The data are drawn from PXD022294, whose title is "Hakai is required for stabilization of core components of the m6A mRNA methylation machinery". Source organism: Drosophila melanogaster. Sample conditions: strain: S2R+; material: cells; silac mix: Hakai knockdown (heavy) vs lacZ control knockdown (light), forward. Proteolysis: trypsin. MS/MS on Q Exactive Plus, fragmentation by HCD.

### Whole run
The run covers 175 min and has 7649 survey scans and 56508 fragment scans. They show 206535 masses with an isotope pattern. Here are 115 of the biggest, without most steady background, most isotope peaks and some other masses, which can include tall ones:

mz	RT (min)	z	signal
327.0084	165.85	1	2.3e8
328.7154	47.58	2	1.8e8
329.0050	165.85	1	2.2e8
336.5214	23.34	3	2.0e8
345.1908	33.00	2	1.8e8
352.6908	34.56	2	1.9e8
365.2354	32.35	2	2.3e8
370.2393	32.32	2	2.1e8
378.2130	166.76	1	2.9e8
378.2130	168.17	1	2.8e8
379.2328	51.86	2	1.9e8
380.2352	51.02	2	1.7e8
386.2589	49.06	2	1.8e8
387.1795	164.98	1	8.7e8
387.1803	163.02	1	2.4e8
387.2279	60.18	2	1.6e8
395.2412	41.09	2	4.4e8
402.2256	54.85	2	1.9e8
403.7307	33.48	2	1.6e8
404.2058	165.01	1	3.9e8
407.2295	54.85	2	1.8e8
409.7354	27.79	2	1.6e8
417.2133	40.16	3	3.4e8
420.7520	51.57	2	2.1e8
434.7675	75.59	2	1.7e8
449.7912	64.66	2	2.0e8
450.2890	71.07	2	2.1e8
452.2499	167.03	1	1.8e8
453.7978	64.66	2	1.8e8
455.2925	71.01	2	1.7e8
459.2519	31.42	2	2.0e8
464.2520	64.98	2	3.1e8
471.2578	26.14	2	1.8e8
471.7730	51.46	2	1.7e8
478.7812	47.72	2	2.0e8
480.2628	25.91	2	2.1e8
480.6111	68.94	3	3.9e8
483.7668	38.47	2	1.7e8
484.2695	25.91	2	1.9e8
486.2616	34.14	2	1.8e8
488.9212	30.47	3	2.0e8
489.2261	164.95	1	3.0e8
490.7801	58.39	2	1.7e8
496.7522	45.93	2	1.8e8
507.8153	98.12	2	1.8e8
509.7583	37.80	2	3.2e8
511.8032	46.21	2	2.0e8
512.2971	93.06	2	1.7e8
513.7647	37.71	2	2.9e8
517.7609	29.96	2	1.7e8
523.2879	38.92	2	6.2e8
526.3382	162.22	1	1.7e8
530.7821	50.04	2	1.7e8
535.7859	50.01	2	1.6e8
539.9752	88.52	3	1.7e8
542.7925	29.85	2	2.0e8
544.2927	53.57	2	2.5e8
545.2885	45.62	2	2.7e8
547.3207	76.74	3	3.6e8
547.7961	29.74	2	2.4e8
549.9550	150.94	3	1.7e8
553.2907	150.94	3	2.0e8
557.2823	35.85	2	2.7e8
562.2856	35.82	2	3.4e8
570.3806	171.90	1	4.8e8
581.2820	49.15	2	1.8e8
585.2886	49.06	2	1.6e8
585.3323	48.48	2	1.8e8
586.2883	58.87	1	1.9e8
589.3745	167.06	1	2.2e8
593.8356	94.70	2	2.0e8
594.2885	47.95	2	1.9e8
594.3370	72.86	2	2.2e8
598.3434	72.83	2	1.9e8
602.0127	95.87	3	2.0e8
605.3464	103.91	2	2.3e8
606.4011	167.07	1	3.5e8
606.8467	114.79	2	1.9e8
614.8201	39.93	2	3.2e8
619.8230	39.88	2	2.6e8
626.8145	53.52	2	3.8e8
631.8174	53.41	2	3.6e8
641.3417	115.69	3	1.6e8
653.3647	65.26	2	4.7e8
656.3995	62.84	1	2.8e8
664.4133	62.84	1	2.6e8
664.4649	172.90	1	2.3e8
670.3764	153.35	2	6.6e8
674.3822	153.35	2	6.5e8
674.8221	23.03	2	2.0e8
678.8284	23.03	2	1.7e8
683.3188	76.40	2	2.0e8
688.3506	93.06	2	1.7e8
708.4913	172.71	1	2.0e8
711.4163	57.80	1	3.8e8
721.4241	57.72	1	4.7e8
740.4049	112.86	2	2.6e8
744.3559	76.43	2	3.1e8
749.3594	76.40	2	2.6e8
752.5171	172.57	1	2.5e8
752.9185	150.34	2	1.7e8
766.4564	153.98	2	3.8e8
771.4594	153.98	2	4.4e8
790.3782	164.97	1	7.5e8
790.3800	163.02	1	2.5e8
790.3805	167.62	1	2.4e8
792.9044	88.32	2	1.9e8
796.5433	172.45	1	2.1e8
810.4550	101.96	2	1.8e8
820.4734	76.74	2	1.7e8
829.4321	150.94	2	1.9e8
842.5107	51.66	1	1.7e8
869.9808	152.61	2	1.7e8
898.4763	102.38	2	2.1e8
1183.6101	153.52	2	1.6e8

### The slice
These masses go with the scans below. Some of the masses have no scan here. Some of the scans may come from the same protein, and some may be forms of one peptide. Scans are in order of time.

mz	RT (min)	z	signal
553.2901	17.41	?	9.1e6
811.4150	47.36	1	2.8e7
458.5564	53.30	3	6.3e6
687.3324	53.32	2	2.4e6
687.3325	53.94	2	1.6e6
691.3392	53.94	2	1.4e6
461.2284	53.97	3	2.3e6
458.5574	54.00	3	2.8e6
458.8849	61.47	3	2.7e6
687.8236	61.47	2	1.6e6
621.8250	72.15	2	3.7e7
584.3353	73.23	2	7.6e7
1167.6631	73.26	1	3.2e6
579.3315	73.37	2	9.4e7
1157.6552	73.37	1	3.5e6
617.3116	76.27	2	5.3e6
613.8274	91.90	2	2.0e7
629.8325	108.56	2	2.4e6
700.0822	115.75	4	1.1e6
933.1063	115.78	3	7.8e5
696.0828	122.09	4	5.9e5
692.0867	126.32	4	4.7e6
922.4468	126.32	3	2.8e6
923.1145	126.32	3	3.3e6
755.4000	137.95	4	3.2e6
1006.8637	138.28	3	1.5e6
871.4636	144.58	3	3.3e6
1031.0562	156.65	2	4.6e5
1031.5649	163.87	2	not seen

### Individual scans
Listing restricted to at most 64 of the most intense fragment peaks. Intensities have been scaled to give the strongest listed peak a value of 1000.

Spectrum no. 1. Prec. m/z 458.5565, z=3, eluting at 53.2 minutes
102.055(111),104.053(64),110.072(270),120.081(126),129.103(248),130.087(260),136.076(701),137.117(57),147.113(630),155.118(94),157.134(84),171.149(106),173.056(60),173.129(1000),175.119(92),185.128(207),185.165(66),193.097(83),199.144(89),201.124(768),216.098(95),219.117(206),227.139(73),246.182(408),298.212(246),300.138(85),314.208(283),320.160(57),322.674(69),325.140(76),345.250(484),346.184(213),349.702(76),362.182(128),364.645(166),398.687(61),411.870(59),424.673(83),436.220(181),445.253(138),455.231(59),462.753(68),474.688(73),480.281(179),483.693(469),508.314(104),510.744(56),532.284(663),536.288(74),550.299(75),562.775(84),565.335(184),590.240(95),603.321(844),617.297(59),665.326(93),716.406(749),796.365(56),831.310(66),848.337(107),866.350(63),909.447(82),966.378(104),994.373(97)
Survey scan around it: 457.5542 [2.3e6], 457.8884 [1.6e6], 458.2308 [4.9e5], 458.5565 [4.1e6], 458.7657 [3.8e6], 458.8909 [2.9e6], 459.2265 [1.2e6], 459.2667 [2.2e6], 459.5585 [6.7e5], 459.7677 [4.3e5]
Likeliest peptide: ELHC[+125.0477]SNGYVVK, probability 99%
Fragment matches: 102.055 is a1 | 110.072 is Imm-H | 129.103 is y1-H2O | 130.087 is y1-NH3 | 136.076 is Imm-Y | 147.113 is y1 | 173.129 is y3^2 | 246.182 is y2 | 320.160 is internal GYV | 345.250 is y3 | 362.182 is b3-H2O | 424.673 is b7-H2O^2 | 508.314 is y4 | 565.335 is y5 | 590.240 is b4-H2O | 848.337 is b7-H2O | 866.350 is b7

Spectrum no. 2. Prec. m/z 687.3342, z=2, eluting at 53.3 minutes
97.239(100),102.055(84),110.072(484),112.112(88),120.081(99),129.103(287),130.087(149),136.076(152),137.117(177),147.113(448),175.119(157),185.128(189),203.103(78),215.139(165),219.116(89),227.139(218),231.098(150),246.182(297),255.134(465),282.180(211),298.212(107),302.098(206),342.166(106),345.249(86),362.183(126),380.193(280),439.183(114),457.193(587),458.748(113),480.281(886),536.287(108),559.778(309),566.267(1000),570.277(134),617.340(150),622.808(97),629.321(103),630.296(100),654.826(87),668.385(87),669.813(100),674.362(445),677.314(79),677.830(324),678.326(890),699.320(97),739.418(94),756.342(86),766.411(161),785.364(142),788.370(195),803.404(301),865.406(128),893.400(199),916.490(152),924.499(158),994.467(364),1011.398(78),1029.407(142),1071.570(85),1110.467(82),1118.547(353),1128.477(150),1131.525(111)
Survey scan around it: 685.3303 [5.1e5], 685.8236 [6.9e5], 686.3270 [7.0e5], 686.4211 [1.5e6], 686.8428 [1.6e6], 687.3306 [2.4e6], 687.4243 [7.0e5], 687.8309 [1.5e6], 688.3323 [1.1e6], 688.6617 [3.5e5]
Same neutral mass as scan 1, at another charge and at about the same time. Recurring here: that scan's y1, y2 and y3.
Likeliest peptide: ELHC[+125.0477]SNGYVVK, probability 99%
Fragment matches: 102.055 is a1 | 110.072 is Imm-H | 129.103 is y1-H2O | 130.087 is y1-NH3 | 136.076 is Imm-Y | 147.113 is y1 | 215.139 is a2 | 246.182 is y2 | 345.249 is y3 | 362.183 is b3-H2O | 380.193 is b3 | 566.267 is y9^2 | 622.808 is y10^2 | 678.326 is precursor-H2O^2 | 766.411 is y7 | 994.467 is y8 | 1011.398 is b8-H2O | 1029.407 is b8 | 1110.467 is b9-H2O | 1128.477 is b9 | 1131.525 is y9

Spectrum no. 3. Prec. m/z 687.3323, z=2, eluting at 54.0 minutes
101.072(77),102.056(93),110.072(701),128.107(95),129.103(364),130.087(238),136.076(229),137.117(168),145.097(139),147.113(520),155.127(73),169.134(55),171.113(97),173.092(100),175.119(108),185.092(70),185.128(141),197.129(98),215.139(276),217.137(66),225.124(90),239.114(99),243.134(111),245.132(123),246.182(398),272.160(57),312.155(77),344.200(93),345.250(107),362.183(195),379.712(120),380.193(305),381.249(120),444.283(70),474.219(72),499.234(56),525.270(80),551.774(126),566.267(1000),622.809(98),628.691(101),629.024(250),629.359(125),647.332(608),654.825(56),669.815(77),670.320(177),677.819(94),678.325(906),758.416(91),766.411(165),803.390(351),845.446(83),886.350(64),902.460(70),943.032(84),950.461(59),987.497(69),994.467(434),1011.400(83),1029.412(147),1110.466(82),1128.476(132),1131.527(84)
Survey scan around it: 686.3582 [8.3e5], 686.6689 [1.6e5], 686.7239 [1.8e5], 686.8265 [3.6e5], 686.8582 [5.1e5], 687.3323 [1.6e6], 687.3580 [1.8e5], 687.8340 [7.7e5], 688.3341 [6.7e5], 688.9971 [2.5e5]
Same neutral mass as scan 1, in a different charge state. Shared peaks include that scan's y1, y2 and y3.
Likeliest peptide: ELHC[+125.0477]SNGYVVK, probability 99%
Fragment matches: 102.056 is a1 | 110.072 is Imm-H | 129.103 is y1-H2O | 130.087 is y1-NH3 | 136.076 is Imm-Y | 147.113 is y1 | 215.139 is a2 | 225.124 is b2-H2O | 243.134 is b2 | 246.182 is y2 | 345.250 is y3 | 362.183 is b3-H2O | 380.193 is b3 | 566.267 is y9^2 | 622.809 is y10^2 | 678.325 is precursor-H2O^2 | 766.411 is y7 | 994.467 is y8 | 1011.400 is b8-H2O | 1029.412 is b8 | 1110.466 is b9-H2O | 1128.476 is b9 | 1131.527 is y9

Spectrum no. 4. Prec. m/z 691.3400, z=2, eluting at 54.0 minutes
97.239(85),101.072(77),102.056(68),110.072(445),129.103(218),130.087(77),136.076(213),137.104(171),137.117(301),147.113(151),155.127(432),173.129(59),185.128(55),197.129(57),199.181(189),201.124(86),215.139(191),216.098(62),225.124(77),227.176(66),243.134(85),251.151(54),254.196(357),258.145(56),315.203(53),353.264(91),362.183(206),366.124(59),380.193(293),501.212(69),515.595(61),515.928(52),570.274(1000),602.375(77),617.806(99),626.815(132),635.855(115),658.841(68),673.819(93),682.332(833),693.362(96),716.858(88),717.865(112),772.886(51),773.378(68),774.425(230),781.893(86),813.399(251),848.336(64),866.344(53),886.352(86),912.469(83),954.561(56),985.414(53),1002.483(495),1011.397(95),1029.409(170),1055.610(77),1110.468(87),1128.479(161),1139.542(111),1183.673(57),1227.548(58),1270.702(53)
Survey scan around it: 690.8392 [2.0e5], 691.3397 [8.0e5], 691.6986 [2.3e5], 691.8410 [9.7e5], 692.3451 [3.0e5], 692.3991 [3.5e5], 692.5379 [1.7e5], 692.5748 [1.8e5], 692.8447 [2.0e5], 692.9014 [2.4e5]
Relative to scan 2, the neutral mass is about 8.01 Da heavier. The peaks in common include scan 2's b3, b8 and b9. Moved by the same mass: scan 2's y1 to 155.127, y2 to 254.196, y3 to 353.264, y7 to 774.425, y8 to 1002.483.
Likeliest peptide: ELHC[+125.0477]SNGYVVK[+8.0142], probability 99%
Fragment matches: 102.056 is a1 | 110.072 is Imm-H | 136.076 is Imm-Y | 137.117 is y1-H2O | 155.127 is y1 | 215.139 is a2 | 225.124 is b2-H2O | 243.134 is b2 | 251.151 is internal LH | 254.196 is y2 | 353.264 is y3 | 362.183 is b3-H2O | 366.124 is internal HC[+125.0477] | 380.193 is b3 | 570.274 is y9^2 | 617.806 is y10-H2O^2 | 626.815 is y10^2 | 682.332 is precursor-H2O^2 | 774.425 is y7 | 848.336 is b7-H2O | 866.344 is b7 | 1002.483 is y8 | 1011.397 is b8-H2O | 1029.409 is b8 | 1110.468 is b9-H2O | 1128.479 is b9 | 1139.542 is y9 | 1227.548 is b10

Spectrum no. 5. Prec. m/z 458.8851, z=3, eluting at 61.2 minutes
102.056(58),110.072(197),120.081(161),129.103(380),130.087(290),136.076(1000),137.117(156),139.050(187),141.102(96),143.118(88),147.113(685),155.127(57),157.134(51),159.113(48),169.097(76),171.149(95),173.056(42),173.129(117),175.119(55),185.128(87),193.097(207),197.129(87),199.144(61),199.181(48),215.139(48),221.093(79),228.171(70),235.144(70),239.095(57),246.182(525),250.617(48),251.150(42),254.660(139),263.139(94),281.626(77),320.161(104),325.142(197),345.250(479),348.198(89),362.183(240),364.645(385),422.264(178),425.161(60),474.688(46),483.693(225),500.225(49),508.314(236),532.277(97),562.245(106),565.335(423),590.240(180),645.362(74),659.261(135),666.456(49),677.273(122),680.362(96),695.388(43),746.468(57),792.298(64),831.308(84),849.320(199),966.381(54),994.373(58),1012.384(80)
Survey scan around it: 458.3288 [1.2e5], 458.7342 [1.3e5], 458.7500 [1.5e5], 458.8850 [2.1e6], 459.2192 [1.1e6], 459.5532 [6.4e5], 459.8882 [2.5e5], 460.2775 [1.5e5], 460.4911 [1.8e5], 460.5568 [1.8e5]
Against scan 2, the neutral mass is about 0.98 Da heavier. Shared peaks include scan 2's y1, y2 and y3.
Likeliest peptide: ELHC[+125.0477]SN[+0.9840]GYVVK, probability 99%
Fragment matches: 102.056 is a1 | 110.072 is Imm-H | 129.103 is y1-H2O | 130.087 is y1-NH3 | 136.076 is Imm-Y | 147.113 is y1 | 171.149 is internal VV-CO | 173.056 is internal N[+0.9840]G | 173.129 is y3^2 | 193.097 is internal GY-CO | 199.144 is internal VV | 215.139 is a2 | 221.093 is internal GY | 228.171 is y2-H2O | 235.144 is internal YV-CO | 246.182 is y2 | 251.150 is internal LH | 254.660 is y4^2 | 263.139 is internal YV | 320.161 is internal GYV | 345.250 is y3 | 362.183 is b3-H2O | 425.161 is b7-H2O^2 | 508.314 is y4 | 565.335 is y5 | 590.240 is b4-H2O | 677.273 is b5-H2O | 680.362 is y6 | 792.298 is b6-H2O | 849.320 is b7-H2O | 1012.384 is b8-H2O

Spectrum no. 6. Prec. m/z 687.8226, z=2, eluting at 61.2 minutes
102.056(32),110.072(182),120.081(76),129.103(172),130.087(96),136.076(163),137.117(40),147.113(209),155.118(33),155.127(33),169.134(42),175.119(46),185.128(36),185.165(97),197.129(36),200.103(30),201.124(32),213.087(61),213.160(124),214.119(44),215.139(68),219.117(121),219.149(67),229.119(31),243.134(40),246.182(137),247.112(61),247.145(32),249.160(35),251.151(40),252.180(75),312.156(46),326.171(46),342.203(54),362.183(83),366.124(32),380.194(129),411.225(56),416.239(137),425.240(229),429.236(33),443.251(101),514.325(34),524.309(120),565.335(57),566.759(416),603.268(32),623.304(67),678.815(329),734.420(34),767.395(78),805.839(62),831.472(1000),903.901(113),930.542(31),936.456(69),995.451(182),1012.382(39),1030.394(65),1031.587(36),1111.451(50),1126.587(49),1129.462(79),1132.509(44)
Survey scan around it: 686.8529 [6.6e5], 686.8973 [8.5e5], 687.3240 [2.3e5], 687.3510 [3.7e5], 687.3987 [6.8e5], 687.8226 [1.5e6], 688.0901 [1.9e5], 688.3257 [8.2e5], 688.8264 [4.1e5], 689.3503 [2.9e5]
Same neutral mass as scan 5, in a different charge state and at about the same time. The peaks in common include that scan's y1, y2 and y5.
Likeliest peptide: ELHC[+125.0477]SN[+0.9840]GYVVK, probability 95%
Fragment matches: 102.056 is a1 | 110.072 is Imm-H | 129.103 is y1-H2O | 130.087 is y1-NH3 | 136.076 is Imm-Y | 147.113 is y1 | 215.139 is a2 | 243.134 is b2 | 246.182 is y2 | 251.151 is internal LH | 362.183 is b3-H2O | 366.124 is internal HC[+125.0477] | 380.194 is b3 | 565.335 is y5 | 566.759 is y9^2 | 623.304 is y10^2 | 678.815 is precursor-H2O^2 | 767.395 is y7 | 995.451 is y8 | 1012.382 is b8-H2O | 1030.394 is b8 | 1111.451 is b9-H2O | 1129.462 is b9 | 1132.509 is y9

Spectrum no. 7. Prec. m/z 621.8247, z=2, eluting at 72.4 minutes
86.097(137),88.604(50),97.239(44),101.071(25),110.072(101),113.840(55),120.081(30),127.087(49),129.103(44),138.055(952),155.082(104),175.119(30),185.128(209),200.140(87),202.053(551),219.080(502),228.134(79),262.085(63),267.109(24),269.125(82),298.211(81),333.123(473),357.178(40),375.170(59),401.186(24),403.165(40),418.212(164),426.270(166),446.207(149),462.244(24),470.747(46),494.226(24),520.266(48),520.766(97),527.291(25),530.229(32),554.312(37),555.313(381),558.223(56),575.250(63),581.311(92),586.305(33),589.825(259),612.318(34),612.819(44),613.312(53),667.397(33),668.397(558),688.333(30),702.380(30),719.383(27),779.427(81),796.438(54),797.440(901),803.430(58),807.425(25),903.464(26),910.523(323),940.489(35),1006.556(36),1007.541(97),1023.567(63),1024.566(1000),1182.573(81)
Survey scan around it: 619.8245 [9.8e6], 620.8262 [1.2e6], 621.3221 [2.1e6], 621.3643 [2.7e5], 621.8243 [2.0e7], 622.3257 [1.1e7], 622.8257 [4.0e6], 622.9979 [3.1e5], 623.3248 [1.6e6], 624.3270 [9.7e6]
Likeliest peptide: AM[+15.9949]NLEIEQLR[+10.0083], probability 99%
Fragment matches: 86.097 is Imm-L/I | 101.071 is Imm-Q | 155.082 is b2-CH4SO | 185.128 is y1 | 200.140 is internal NL-CO | 219.080 is b2 | 228.134 is internal NL | 262.085 is internal M[+15.9949]N | 269.125 is b3-CH4SO | 298.211 is y2 | 333.123 is b3 | 357.178 is internal NLE | 375.170 is internal M[+15.9949]NL | 418.212 is a4 | 426.270 is y3 | 446.207 is b4 | 555.313 is y4 | 558.223 is b5-NH3 | 575.250 is b5 | 586.305 is y9^2 | 589.825 is precursor-CH4SO^2 | 612.819 is precursor-H2O^2 | 613.312 is precursor-NH3^2 | 668.397 is y5 | 688.333 is b6 | 779.427 is y6-H2O | 797.440 is y6 | 910.523 is y7 | 1006.556 is y8-H2O | 1007.541 is y8-NH3 | 1024.566 is y8

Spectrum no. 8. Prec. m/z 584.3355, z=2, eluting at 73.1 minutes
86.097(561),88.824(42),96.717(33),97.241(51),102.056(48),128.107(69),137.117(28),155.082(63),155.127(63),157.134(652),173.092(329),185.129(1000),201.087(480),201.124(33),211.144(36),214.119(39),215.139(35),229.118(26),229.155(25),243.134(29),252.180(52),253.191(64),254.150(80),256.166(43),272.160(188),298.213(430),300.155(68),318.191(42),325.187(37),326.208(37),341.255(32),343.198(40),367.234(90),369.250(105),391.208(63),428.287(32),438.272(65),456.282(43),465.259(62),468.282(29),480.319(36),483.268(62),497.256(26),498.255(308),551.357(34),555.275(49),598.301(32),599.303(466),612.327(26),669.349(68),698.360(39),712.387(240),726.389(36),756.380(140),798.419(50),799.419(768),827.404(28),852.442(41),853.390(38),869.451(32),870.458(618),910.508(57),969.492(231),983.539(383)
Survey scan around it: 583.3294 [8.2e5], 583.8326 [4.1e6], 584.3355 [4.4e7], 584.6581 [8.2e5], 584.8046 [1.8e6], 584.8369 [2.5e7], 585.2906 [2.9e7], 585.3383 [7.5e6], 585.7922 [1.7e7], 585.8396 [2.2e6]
Likeliest peptide: AILASITPESR[+10.0083], probability 99%
Fragment matches: 86.097 is Imm-L/I | 102.056 is Imm-E | 157.134 is a2 | 185.129 is b2 | 201.124 is internal SI | 215.139 is internal IT | 254.150 is y2-H2O | 272.160 is y2 | 298.213 is b3 | 300.155 is y5^2 | 341.255 is a4 | 369.250 is b4 | 391.208 is y7-H2O^2 | 428.287 is a5 | 438.272 is b5-H2O | 456.282 is b5 | 483.268 is y9-H2O^2 | 498.255 is y4 | 551.357 is b6-H2O | 599.303 is y5 | 712.387 is y6 | 799.419 is y7 | 852.442 is y8-H2O | 870.458 is y8 | 983.539 is b10

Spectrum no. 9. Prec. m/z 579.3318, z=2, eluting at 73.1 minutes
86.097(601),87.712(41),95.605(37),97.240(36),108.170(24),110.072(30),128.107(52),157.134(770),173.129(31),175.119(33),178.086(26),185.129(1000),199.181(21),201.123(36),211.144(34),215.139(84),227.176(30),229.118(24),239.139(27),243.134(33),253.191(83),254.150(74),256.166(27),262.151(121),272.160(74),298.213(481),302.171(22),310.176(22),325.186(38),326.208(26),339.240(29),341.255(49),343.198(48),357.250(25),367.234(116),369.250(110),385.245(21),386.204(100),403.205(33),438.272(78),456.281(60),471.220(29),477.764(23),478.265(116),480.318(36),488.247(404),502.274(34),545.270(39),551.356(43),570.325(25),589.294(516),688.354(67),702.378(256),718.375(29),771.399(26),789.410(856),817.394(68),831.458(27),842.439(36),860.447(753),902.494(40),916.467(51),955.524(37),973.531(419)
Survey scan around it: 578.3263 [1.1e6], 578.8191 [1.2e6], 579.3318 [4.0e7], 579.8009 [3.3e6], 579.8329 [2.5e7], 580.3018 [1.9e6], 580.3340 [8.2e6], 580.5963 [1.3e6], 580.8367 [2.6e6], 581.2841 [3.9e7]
Against scan 8, the neutral mass is about 10.01 Da lighter. The peaks in common include scan 8's b2, b3, b4 and b5. Shifted by that mass: that scan's y2 to 262.151, y4 to 488.247, y5 to 589.294, y6 to 702.378, y7 to 789.410.
Likeliest peptide: AILASITPESR, probability 99%
Fragment matches: 86.097 is Imm-L/I | 157.134 is a2 | 173.129 is internal SI-CO | 175.119 is y1 | 185.129 is b2 | 199.181 is internal IL-CO | 201.123 is internal SI | 215.139 is internal IT | 227.176 is internal IL | 254.150 is internal LAS-H2O | 262.151 is y2 | 272.160 is internal LAS | 298.213 is b3 | 302.171 is internal SIT | 341.255 is a4 | 369.250 is b4 | 385.245 is internal ILAS | 386.204 is y7-H2O^2 | 438.272 is b5-H2O | 456.281 is b5 | 471.220 is y4-NH3 | 478.265 is y9-H2O^2 | 488.247 is y4 | 551.356 is b6-H2O | 570.325 is precursor-H2O^2 | 589.294 is y5 | 702.378 is y6 | 771.399 is y7-H2O | 789.410 is y7 | 842.439 is y8-H2O | 860.447 is y8 | 955.524 is y9-H2O | 973.531 is y9

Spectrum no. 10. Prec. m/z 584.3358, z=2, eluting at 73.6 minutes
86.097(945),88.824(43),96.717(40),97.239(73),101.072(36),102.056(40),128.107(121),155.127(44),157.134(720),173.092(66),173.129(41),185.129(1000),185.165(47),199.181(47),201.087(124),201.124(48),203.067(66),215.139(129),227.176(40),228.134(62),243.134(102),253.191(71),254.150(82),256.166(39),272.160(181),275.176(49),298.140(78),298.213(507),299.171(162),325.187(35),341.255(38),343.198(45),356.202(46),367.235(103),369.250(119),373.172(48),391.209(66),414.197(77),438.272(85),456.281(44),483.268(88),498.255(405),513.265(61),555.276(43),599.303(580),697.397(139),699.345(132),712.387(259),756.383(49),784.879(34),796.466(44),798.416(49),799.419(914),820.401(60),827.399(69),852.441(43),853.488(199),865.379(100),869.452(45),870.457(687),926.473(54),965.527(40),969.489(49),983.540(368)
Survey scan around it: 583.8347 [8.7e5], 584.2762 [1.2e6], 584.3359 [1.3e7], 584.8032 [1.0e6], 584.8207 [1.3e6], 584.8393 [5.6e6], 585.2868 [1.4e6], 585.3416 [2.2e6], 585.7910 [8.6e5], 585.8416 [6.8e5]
Same precursor as scan 8 and at about the same time. Recurring here: scan 8's b5, b10, y2, y4, y5, y6, y7 and y8.
Likeliest peptide: AILASITPESR[+10.0083], probability 99%
Fragment matches: 86.097 is Imm-L/I | 102.056 is Imm-E | 157.134 is a2 | 173.129 is internal SI-CO | 185.129 is b2 | 199.181 is internal IL-CO | 201.124 is internal SI | 215.139 is internal IT | 227.176 is internal IL | 254.150 is y2-H2O | 272.160 is y2 | 298.213 is b3 | 341.255 is a4 | 369.250 is b4 | 391.209 is y7-H2O^2 | 438.272 is b5-H2O | 456.281 is b5 | 483.268 is y9-H2O^2 | 498.255 is y4 | 599.303 is y5 | 712.387 is y6 | 799.419 is y7 | 852.441 is y8-H2O | 870.457 is y8 | 965.527 is b10-H2O | 983.540 is b10

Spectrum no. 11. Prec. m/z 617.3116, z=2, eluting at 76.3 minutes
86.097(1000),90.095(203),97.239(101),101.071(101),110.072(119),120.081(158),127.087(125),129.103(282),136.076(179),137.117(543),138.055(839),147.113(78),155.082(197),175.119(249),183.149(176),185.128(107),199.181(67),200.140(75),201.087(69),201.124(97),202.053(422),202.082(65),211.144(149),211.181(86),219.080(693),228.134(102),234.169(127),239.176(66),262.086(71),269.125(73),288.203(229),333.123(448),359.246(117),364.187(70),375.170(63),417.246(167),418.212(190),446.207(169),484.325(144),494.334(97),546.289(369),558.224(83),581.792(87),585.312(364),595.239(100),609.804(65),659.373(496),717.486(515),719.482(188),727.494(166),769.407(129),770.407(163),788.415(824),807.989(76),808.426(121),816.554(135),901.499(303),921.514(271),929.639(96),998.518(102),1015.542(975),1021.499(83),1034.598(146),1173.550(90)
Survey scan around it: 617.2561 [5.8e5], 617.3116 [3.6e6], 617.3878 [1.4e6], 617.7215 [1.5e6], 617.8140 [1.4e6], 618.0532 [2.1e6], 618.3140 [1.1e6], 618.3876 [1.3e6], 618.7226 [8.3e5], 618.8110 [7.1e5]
Compared with scan 7, the neutral mass is about 9.03 Da lighter. The peaks in common include that scan's b2, b3 and b4. Moved by the same mass: scan 7's y3 to 417.246, y4 to 546.289, y5 to 659.373, y6 to 788.415, y7 to 901.499.
Likeliest peptide: AM[+15.9949]NLEIEQ[+0.9840]LR, probability 99%
Fragment matches: 86.097 is Imm-L/I | 155.082 is b2-CH4SO | 175.119 is y1 | 200.140 is internal NL-CO | 219.080 is b2 | 228.134 is internal NL | 262.086 is internal M[+15.9949]N | 269.125 is b3-CH4SO | 288.203 is y2 | 333.123 is b3 | 375.170 is internal M[+15.9949]NL | 417.246 is y3 | 418.212 is a4 | 446.207 is b4 | 546.289 is y4 | 558.224 is b5-NH3 | 581.792 is y9^2 | 585.312 is precursor-CH4SO^2 | 659.373 is y5 | 770.407 is y6-H2O | 788.415 is y6 | 901.499 is y7 | 998.518 is y8-NH3 | 1015.542 is y8

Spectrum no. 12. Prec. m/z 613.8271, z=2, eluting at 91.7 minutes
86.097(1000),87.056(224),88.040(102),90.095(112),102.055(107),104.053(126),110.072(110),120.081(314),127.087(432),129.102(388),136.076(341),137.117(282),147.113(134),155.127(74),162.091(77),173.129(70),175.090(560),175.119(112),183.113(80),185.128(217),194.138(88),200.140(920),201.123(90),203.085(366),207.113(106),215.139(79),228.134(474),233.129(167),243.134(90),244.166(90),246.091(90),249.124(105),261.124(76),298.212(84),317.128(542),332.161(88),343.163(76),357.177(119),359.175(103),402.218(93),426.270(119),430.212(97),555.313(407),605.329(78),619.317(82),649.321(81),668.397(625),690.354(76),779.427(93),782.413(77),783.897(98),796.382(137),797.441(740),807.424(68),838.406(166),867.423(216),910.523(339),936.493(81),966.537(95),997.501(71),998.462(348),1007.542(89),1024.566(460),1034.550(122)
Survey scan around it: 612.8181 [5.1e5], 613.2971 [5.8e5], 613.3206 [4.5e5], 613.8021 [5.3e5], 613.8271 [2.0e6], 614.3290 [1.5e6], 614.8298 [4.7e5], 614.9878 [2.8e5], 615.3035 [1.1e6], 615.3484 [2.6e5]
Against scan 7, this peptide measures about 16.00 Da lighter. The peaks in common include scan 7's y1, y2, y3, y4, y5, y6, y7 and y8. Moved by the same mass: scan 7's b2 to 203.085, b3 to 317.128, b4 to 430.212.
Likeliest peptide: AMNLEIEQLR[+10.0083], probability 99%
Fragment matches: 86.097 is Imm-L/I | 87.056 is Imm-N | 102.055 is Imm-E | 104.053 is Imm-M | 175.090 is a2 | 185.128 is y1 | 200.140 is internal NL-CO | 203.085 is b2 | 215.139 is internal LE-CO | 228.134 is internal NL | 243.134 is internal LE | 246.091 is internal MN | 298.212 is y2 | 317.128 is b3 | 357.177 is internal NLE | 359.175 is internal MNL | 402.218 is a4 | 426.270 is y3 | 430.212 is b4 | 555.313 is y4 | 668.397 is y5 | 779.427 is y6-H2O | 797.441 is y6 | 910.523 is y7 | 1007.542 is y8-NH3 | 1024.566 is y8

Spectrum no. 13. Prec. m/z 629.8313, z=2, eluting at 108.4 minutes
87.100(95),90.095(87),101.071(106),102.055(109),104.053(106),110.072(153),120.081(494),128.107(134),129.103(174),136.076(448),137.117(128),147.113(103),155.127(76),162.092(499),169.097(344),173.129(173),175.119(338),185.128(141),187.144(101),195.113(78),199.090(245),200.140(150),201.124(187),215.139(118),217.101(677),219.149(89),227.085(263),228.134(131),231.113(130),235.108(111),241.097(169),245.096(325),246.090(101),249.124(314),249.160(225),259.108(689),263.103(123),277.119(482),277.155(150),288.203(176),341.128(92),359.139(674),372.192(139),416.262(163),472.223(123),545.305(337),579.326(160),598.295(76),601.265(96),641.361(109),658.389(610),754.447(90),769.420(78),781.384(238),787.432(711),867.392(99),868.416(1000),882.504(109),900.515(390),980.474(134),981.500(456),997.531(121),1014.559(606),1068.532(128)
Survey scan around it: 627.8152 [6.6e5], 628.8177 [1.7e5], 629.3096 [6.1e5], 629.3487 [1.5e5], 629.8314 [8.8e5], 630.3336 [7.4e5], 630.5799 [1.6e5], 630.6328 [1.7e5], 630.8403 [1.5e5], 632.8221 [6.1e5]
Likeliest peptide: [+42.0106]-AMNLEIEQLR, probability 85%
Fragment matches: 101.071 is Imm-Q | 102.055 is Imm-E | 104.053 is Imm-M | 175.119 is y1 | 217.101 is a2 | 227.085 is b2-H2O | 245.096 is b2 | 288.203 is y2 | 341.128 is b3-H2O | 359.139 is b3 | 416.262 is y3 | 472.223 is b4 | 545.305 is y4 | 601.265 is b5 | 641.361 is y5-NH3 | 658.389 is y5 | 769.420 is y6-H2O | 787.432 is y6 | 882.504 is y7-H2O | 900.515 is y7 | 997.531 is y8-NH3 | 1014.559 is y8

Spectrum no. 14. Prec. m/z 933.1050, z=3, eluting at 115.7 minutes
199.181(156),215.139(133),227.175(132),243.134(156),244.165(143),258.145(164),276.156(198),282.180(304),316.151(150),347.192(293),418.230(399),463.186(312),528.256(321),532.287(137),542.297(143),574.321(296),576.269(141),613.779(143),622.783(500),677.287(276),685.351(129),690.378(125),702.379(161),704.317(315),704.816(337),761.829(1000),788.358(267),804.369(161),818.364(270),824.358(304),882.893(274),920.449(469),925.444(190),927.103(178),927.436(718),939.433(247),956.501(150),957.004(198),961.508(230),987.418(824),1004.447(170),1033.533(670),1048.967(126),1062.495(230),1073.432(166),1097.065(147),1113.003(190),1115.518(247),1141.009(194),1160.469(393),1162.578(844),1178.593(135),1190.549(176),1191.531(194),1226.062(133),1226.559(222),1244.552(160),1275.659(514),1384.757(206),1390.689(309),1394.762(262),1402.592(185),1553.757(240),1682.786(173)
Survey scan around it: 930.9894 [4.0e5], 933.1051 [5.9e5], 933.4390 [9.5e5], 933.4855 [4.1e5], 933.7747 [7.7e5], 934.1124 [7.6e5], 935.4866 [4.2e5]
Likeliest peptide: FRDEEFYKEYDIELW[+31.9898]QGVAAEK, probability 90%
Fragment matches: 215.139 is internal IE-CO | 243.134 is internal IE | 258.145 is y2-H2O | 276.156 is y2 | 347.192 is y3 | 418.230 is y4 | 574.321 is y6 | 613.779 is b9-H2O^2 | 622.783 is b9^2 | 677.287 is b5 | 685.351 is y7-NH3 | 702.379 is y7 | 704.317 is b10^2 | 704.816 is b10^2 isotope | 761.829 is b11^2 | 818.364 is b12^2 | 824.358 is b6 | 882.893 is b13^2 | 920.449 is y8 | 927.103 is precursor-H2O^3 | 927.436 is precursor-NH3^3 | 939.433 is b14^2 | 987.418 is b7 | 1033.533 is y9 | 1115.518 is b8 | 1141.009 is b17^2 | 1162.578 is y10 | 1190.549 is b18^2 | 1226.062 is b19^2 | 1226.559 is b9-H2O | 1244.552 is b9 | 1275.659 is y11 | 1390.689 is y12 | 1553.757 is y13 | 1682.786 is y14

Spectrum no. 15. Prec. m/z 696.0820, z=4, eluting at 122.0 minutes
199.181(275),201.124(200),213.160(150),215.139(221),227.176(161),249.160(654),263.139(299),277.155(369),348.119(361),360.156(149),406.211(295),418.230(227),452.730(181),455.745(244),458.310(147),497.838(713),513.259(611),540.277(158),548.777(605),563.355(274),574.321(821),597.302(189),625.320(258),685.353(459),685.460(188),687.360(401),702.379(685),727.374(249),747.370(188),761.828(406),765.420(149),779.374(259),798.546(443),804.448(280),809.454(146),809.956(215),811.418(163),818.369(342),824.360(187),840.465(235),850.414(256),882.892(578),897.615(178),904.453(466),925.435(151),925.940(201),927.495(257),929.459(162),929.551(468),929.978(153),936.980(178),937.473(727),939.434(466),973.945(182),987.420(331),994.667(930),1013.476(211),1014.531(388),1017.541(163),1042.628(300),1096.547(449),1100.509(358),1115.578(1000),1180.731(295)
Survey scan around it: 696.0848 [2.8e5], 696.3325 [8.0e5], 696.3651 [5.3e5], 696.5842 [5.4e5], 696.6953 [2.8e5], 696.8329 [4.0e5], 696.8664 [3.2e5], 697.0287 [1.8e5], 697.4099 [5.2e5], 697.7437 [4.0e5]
Likeliest peptide: FRDEEFYKEYDIELW[+15.9949]QGVAAEK, probability 40%
Fragment matches: 418.230 is y4 | 452.730 is y8^2 | 574.321 is y6 | 685.353 is y7-NH3 | 702.379 is y7 | 761.828 is b11^2 | 818.369 is b12^2 | 824.360 is b6 | 882.892 is b13^2 | 904.453 is y8 | 939.434 is b14^2 | 987.420 is b7 | 1017.541 is y9

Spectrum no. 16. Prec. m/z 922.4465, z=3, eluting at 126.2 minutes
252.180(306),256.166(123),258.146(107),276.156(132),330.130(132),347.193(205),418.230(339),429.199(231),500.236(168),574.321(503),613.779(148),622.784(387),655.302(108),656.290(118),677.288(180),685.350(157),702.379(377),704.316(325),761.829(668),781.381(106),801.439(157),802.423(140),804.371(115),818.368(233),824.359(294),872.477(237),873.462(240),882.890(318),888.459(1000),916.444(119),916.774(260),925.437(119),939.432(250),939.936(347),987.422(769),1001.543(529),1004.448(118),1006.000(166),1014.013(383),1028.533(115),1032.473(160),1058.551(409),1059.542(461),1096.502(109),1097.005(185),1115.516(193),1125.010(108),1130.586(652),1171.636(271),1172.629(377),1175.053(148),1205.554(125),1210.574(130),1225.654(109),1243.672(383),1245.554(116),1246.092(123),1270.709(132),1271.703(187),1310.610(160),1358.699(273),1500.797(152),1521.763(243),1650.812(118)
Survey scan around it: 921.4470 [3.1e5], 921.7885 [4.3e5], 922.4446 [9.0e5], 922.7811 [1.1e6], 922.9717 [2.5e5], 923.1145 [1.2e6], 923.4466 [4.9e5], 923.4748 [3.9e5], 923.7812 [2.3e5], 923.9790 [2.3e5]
Compared with scan 14, this peptide measures about 31.98 Da lighter. Recurring here: that scan's b12^2, b13^2, b14^2, y2, y3, y4, y6 and y7. Moved by the same mass, divided by the ion's charge: that scan's b17^2 to 1125.010, y8 to 888.459, y9 to 1001.543, y10 to 1130.586, y11 to 1243.672.
Likeliest peptide: FRDEEFYKEYDIELWQGVAAEK, probability 99%
Fragment matches: 258.146 is y2-H2O | 276.156 is y2 | 347.193 is y3 | 418.230 is y4 | 574.321 is y6 | 613.779 is b9-H2O^2 | 622.784 is b9^2 | 677.288 is b5 | 685.350 is y7-NH3 | 702.379 is y7 | 704.316 is b10^2 | 761.829 is b11^2 | 818.368 is b12^2 | 824.359 is b6 | 882.890 is b13^2 | 888.459 is y8 | 916.444 is precursor-H2O^3 | 916.774 is precursor-NH3^3 | 939.432 is b14^2 | 939.936 is b14^2 isotope | 987.422 is b7 | 1001.543 is y9 | 1032.473 is b15^2 | 1096.502 is b16^2 | 1097.005 is b16^2 isotope | 1115.516 is b8 | 1125.010 is b17^2 | 1130.586 is y10 | 1225.654 is y11-H2O | 1243.672 is y11 | 1358.699 is y12 | 1521.763 is y13 | 1650.812 is y14

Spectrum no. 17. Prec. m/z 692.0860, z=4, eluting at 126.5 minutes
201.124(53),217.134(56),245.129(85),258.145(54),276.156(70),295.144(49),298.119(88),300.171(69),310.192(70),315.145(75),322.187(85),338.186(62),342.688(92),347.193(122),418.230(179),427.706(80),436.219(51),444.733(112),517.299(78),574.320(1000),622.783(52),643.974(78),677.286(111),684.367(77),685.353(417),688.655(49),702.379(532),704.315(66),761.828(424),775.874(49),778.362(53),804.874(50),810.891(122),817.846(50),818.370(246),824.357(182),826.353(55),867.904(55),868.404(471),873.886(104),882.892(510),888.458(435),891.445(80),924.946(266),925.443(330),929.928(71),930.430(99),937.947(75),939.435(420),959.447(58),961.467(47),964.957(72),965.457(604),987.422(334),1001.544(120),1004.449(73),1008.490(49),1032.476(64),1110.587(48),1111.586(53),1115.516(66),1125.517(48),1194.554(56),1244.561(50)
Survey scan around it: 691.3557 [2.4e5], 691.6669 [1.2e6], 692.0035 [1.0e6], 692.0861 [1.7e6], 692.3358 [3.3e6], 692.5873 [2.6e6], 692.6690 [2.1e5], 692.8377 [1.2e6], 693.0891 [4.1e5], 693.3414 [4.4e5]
The same neutral mass as scan 16, in a different charge state and at about the same time. Recurring here: that scan's b15^2, y2, y3, y4, y6, y7, y8 and y9.
Likeliest peptide: FRDEEFYKEYDIELWQGVAAEK, probability 99%
Fragment matches: 258.145 is y2-H2O | 276.156 is y2 | 300.171 is internal LW | 315.145 is internal WQ | 342.688 is y7-H2O^2 | 347.193 is y3 | 418.230 is y4 | 436.219 is y8-NH3^2 | 444.733 is y8^2 | 517.299 is y5 | 574.320 is y6 | 622.783 is b9^2 | 677.286 is b5 | 684.367 is y7-H2O | 685.353 is y7-NH3 | 688.655 is b15^3 | 702.379 is y7 | 704.315 is b10^2 | 761.828 is b11^2 | 818.370 is b12^2 | 824.357 is b6 | 873.886 is b13-H2O^2 | 882.892 is b13^2 | 888.458 is y8 | 930.430 is b14-H2O^2 | 939.435 is b14^2 | 987.422 is b7 | 1001.544 is y9 | 1032.476 is b15^2 | 1115.516 is b8 | 1244.561 is b9

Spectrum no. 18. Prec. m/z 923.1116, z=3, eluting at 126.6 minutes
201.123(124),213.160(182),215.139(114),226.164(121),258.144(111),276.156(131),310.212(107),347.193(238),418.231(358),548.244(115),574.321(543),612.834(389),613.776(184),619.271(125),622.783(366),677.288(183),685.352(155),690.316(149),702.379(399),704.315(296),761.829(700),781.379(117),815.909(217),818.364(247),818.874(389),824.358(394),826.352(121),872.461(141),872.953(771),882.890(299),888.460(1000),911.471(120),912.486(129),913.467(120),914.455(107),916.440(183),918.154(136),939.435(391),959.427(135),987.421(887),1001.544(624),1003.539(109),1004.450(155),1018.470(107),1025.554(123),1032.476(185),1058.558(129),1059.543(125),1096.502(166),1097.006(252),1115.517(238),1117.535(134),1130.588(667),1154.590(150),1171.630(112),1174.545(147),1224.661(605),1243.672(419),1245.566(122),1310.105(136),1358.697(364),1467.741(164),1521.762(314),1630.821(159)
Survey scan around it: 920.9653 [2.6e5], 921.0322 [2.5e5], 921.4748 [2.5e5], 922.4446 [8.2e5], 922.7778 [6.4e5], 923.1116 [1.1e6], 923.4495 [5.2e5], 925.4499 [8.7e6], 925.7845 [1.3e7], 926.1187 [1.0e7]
Likeliest peptide: FRDEEFYKEYDIELWQGVAAEK with an M+2 precursor, probability 99%
Fragment matches: 258.144 is y2-H2O | 276.156 is y2 | 347.193 is y3 | 418.231 is y4 | 548.244 is b4 | 574.321 is y6 | 613.776 is b9-H2O^2 | 622.783 is b9^2 | 677.288 is b5 | 685.352 is y7-NH3 | 702.379 is y7 | 704.315 is b10^2 | 761.829 is b11^2 | 818.364 is b12^2 | 818.874 is b12^2 isotope | 824.358 is b6 | 882.890 is b13^2 | 888.460 is y8 | 916.440 is precursor-H2O^3 | 939.435 is b14^2 | 959.427 is a7 | 987.421 is b7 | 1001.544 is y9 | 1032.476 is b15^2 | 1096.502 is b16^2 | 1097.006 is b16^2 isotope | 1115.517 is b8 | 1130.588 is y10 | 1174.545 is b18^2 | 1243.672 is y11 | 1310.105 is b21^2 | 1358.697 is y12 | 1521.762 is y13

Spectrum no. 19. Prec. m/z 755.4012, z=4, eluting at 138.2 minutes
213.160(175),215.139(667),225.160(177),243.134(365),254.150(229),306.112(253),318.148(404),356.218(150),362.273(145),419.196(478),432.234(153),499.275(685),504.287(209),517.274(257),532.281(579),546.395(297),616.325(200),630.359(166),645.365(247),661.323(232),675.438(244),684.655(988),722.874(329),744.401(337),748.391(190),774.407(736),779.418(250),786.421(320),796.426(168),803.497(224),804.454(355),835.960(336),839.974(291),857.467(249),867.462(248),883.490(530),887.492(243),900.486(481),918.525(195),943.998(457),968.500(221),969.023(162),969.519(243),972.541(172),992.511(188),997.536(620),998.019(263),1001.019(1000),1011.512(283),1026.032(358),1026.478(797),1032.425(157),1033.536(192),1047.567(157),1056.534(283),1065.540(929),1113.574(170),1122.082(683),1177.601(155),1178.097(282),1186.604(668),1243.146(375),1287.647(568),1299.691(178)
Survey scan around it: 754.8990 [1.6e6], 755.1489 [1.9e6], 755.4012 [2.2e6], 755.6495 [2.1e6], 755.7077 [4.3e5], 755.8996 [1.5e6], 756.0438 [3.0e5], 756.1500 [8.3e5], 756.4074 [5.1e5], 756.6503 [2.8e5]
Likeliest peptide: YDKIYLATGC[+125.0477]SAFRPPIPGVNLENVR, probability 90%
Fragment matches: 254.150 is internal PGV | 499.275 is y9^2 | 517.274 is y4 | 630.359 is y5 | 744.401 is y6 | 779.418 is y21^3 | 796.426 is b6 | 804.454 is y14^2 | 839.974 is y15^2 | 867.462 is b7 | 883.490 is y16^2 | 900.486 is y8 | 997.536 is y9 | 1011.512 is b17^2 | 1026.032 is y18^2

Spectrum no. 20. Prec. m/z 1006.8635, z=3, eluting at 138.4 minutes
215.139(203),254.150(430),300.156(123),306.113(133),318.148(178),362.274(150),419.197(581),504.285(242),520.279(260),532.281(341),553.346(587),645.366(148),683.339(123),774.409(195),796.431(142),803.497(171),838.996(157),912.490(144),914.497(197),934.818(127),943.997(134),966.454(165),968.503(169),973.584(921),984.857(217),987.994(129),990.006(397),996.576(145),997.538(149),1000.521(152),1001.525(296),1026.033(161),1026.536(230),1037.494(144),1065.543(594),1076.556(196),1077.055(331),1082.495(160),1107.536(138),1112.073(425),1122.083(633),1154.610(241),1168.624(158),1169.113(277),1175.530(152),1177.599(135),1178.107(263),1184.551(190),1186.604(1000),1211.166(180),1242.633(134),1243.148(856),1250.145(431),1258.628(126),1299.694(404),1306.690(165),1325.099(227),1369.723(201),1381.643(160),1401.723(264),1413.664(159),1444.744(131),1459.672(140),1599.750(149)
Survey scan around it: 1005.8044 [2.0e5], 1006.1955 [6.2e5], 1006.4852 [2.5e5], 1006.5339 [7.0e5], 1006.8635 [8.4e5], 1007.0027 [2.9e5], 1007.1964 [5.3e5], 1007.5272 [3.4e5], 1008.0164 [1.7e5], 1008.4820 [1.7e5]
The same neutral mass as scan 19, at another charge and at about the same time. Recurring here: scan 19's b6, y9 and y18^2.
Likeliest peptide: YDKIYLATGC[+125.0477]SAFRPPIPGVNLENVR, probability 90%
Fragment matches: 254.150 is internal PGV | 520.279 is b4 | 683.339 is b5 | 796.431 is b6 | 968.503 is b8 | 997.538 is y9 | 1026.033 is y18^2 | 1026.536 is y18^2 isotope | 1076.556 is y19^2 | 1077.055 is y19^2 isotope | 1112.073 is y20^2 | 1168.624 is y21^2 | 1186.604 is b21-NH3^2 | 1242.633 is b22-H2O^2 | 1243.148 is b22-NH3^2 | 1250.145 is y22^2 | 1306.690 is y23^2

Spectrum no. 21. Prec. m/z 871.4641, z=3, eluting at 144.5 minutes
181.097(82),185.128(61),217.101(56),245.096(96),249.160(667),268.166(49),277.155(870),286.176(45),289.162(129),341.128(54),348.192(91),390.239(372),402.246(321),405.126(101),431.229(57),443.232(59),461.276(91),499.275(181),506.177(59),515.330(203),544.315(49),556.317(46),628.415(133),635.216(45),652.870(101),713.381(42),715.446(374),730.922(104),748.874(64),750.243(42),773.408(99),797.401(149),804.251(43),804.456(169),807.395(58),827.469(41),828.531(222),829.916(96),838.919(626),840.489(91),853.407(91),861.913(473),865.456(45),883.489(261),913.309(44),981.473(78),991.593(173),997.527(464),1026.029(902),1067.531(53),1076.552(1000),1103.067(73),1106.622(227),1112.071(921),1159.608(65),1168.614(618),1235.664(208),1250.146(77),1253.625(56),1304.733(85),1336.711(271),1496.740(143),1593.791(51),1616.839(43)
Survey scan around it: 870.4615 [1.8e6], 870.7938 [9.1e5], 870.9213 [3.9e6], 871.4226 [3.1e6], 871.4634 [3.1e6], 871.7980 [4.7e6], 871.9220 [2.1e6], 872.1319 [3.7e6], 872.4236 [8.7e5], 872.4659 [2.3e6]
Relative to scan 20, this peptide measures about 406.20 Da lighter. The peaks in common include that scan's y18^2, y19^2, y20^2, y21^2 and y22^2. Moved by the same mass: that scan's b6 to 390.239 (b3 here).
Likeliest peptide: IYLATGC[+125.0477]SAFRPPIPGVNLENVR, probability 90%
Fragment matches: 185.128 is internal LA | 249.160 is a2 | 268.166 is internal IPG | 277.155 is b2 | 286.176 is internal LAT | 348.192 is internal YLA | 390.239 is b3 | 461.276 is b4 | 499.275 is y9^2 | 544.315 is b5-H2O | 652.870 is y12^2 | 730.922 is y13^2 | 804.456 is y14^2 | 865.456 is precursor-H2O^3 | 883.489 is y16^2 | 1026.029 is y18^2 | 1076.552 is y19^2 | 1103.067 is y20-H2O^2 | 1112.071 is y20^2 | 1159.608 is y21-H2O^2 | 1168.614 is y21^2 | 1250.146 is y22^2 | 1304.733 is y12

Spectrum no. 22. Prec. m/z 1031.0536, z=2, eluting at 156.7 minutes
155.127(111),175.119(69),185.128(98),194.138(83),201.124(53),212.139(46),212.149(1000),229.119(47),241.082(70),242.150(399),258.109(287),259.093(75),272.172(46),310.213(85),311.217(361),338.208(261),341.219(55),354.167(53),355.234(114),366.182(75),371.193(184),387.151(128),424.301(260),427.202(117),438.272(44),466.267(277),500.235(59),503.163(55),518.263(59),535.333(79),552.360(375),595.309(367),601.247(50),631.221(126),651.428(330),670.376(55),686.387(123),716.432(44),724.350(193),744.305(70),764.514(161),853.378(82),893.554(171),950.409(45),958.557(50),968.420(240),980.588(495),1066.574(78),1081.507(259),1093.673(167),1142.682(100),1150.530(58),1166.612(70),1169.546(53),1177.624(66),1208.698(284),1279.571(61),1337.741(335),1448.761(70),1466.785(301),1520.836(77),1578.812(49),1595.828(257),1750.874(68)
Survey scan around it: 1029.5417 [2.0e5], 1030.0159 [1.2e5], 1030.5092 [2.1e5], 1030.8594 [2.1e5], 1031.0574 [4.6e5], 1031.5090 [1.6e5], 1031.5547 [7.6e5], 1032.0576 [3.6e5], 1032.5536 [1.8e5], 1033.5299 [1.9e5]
Likeliest peptide: VVC[+125.0477]LGSSFIALEAAAGLVSK with an M+1 precursor, probability 45%; or PKSGQVNSNGASRPKSPPPR, probability 20%
The evidence is split between these peptides.
Fragment matches, taking the likeliest candidate: 427.202 is b3 | 716.432 is y8 | 958.557 is y10 | 1142.682 is y12 | 1520.836 is y16

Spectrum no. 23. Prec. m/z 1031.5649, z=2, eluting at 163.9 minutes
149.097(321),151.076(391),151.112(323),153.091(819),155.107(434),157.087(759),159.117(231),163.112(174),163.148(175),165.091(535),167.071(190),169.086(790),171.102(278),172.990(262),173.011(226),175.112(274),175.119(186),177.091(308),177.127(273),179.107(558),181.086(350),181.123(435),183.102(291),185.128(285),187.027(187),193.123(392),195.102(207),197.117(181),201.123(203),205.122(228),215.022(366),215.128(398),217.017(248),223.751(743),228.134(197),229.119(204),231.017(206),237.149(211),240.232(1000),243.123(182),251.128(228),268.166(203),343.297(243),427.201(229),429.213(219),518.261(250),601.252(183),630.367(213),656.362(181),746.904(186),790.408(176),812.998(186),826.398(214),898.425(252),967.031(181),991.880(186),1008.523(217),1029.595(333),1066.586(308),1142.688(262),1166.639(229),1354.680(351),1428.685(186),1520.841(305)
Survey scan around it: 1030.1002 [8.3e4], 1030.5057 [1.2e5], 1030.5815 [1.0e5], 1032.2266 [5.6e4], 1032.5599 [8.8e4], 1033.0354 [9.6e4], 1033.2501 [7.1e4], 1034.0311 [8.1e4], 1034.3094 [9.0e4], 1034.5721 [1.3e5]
Likeliest peptide: VVC[+125.0477]LGSSFIALEAAAGLVSK with an M+2 precursor, probability 50%
Fragment matches: 427.201 is b3 | 1029.595 is y11 | 1142.688 is y12 | 1520.841 is y16

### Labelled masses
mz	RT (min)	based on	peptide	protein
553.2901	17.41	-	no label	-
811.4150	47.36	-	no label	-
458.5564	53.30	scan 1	ELHC[+125.0477]SNGYVVK	EG:22E5.5
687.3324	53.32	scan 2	ELHC[+125.0477]SNGYVVK	EG:22E5.5
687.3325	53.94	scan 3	ELHC[+125.0477]SNGYVVK	EG:22E5.5
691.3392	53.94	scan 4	ELHC[+125.0477]SNGYVVK[+8.0142]	EG:22E5.5
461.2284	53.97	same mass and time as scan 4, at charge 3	ELHC[+125.0477]SNGYVVK[+8.0142]	EG:22E5.5
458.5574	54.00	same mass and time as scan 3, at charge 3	ELHC[+125.0477]SNGYVVK	EG:22E5.5
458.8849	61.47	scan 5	ELHC[+125.0477]SN[+0.9840]GYVVK	EG:22E5.5
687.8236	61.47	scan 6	ELHC[+125.0477]SN[+0.9840]GYVVK	EG:22E5.5
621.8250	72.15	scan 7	AM[+15.9949]NLEIEQLR[+10.0083]	EG:22E5.5
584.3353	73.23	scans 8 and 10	AILASITPESR[+10.0083]	EG:22E5.5
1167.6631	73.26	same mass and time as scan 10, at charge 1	AILASITPESR[+10.0083]	EG:22E5.5
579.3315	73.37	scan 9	AILASITPESR	EG:22E5.5
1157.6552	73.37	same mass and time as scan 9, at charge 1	AILASITPESR	EG:22E5.5
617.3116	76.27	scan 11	AM[+15.9949]NLEIEQ[+0.9840]LR	EG:22E5.5
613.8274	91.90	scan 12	AMNLEIEQLR[+10.0083]	EG:22E5.5
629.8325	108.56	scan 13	[+42.0106]-AMNLEIEQLR	EG:22E5.5
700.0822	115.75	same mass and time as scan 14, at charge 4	FRDEEFYKEYDIELW[+31.9898]QGVAAEK	EG:22E5.5
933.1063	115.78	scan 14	FRDEEFYKEYDIELW[+31.9898]QGVAAEK	EG:22E5.5
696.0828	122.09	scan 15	FRDEEFYKEYDIELW[+15.9949]QGVAAEK (only a guess)	EG:22E5.5, if the peptide is right
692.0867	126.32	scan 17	FRDEEFYKEYDIELWQGVAAEK	EG:22E5.5
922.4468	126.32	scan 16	FRDEEFYKEYDIELWQGVAAEK	EG:22E5.5
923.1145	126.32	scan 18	FRDEEFYKEYDIELWQGVAAEK with an M+2 precursor	EG:22E5.5
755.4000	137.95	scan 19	YDKIYLATGC[+125.0477]SAFRPPIPGVNLENVR	EG:22E5.5
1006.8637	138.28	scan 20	YDKIYLATGC[+125.0477]SAFRPPIPGVNLENVR	EG:22E5.5
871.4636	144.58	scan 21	IYLATGC[+125.0477]SAFRPPIPGVNLENVR	EG:22E5.5
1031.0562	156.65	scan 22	VVC[+125.0477]LGSSFIALEAAAGLVSK with an M+1 precursor (only a guess)	EG:22E5.5, if the peptide is right
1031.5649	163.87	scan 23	VVC[+125.0477]LGSSFIALEAAAGLVSK with an M+2 precursor (uncertain)	EG:22E5.5, if the peptide is right

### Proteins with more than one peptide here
- Scans 1, 2, 3, 4, 5, 6, 7, 8, 9, 10, 11, 12, 13, 14, 16, 17, 18, 19, 20 and 21: 6 peptides of EG:22E5.5 protein (EG:22E5.5, Q7K7B5). These scans cover residues 298-329, 336-372 and 382-392 of its 665 residues. Scans 15, 22 and 23 may belong here too.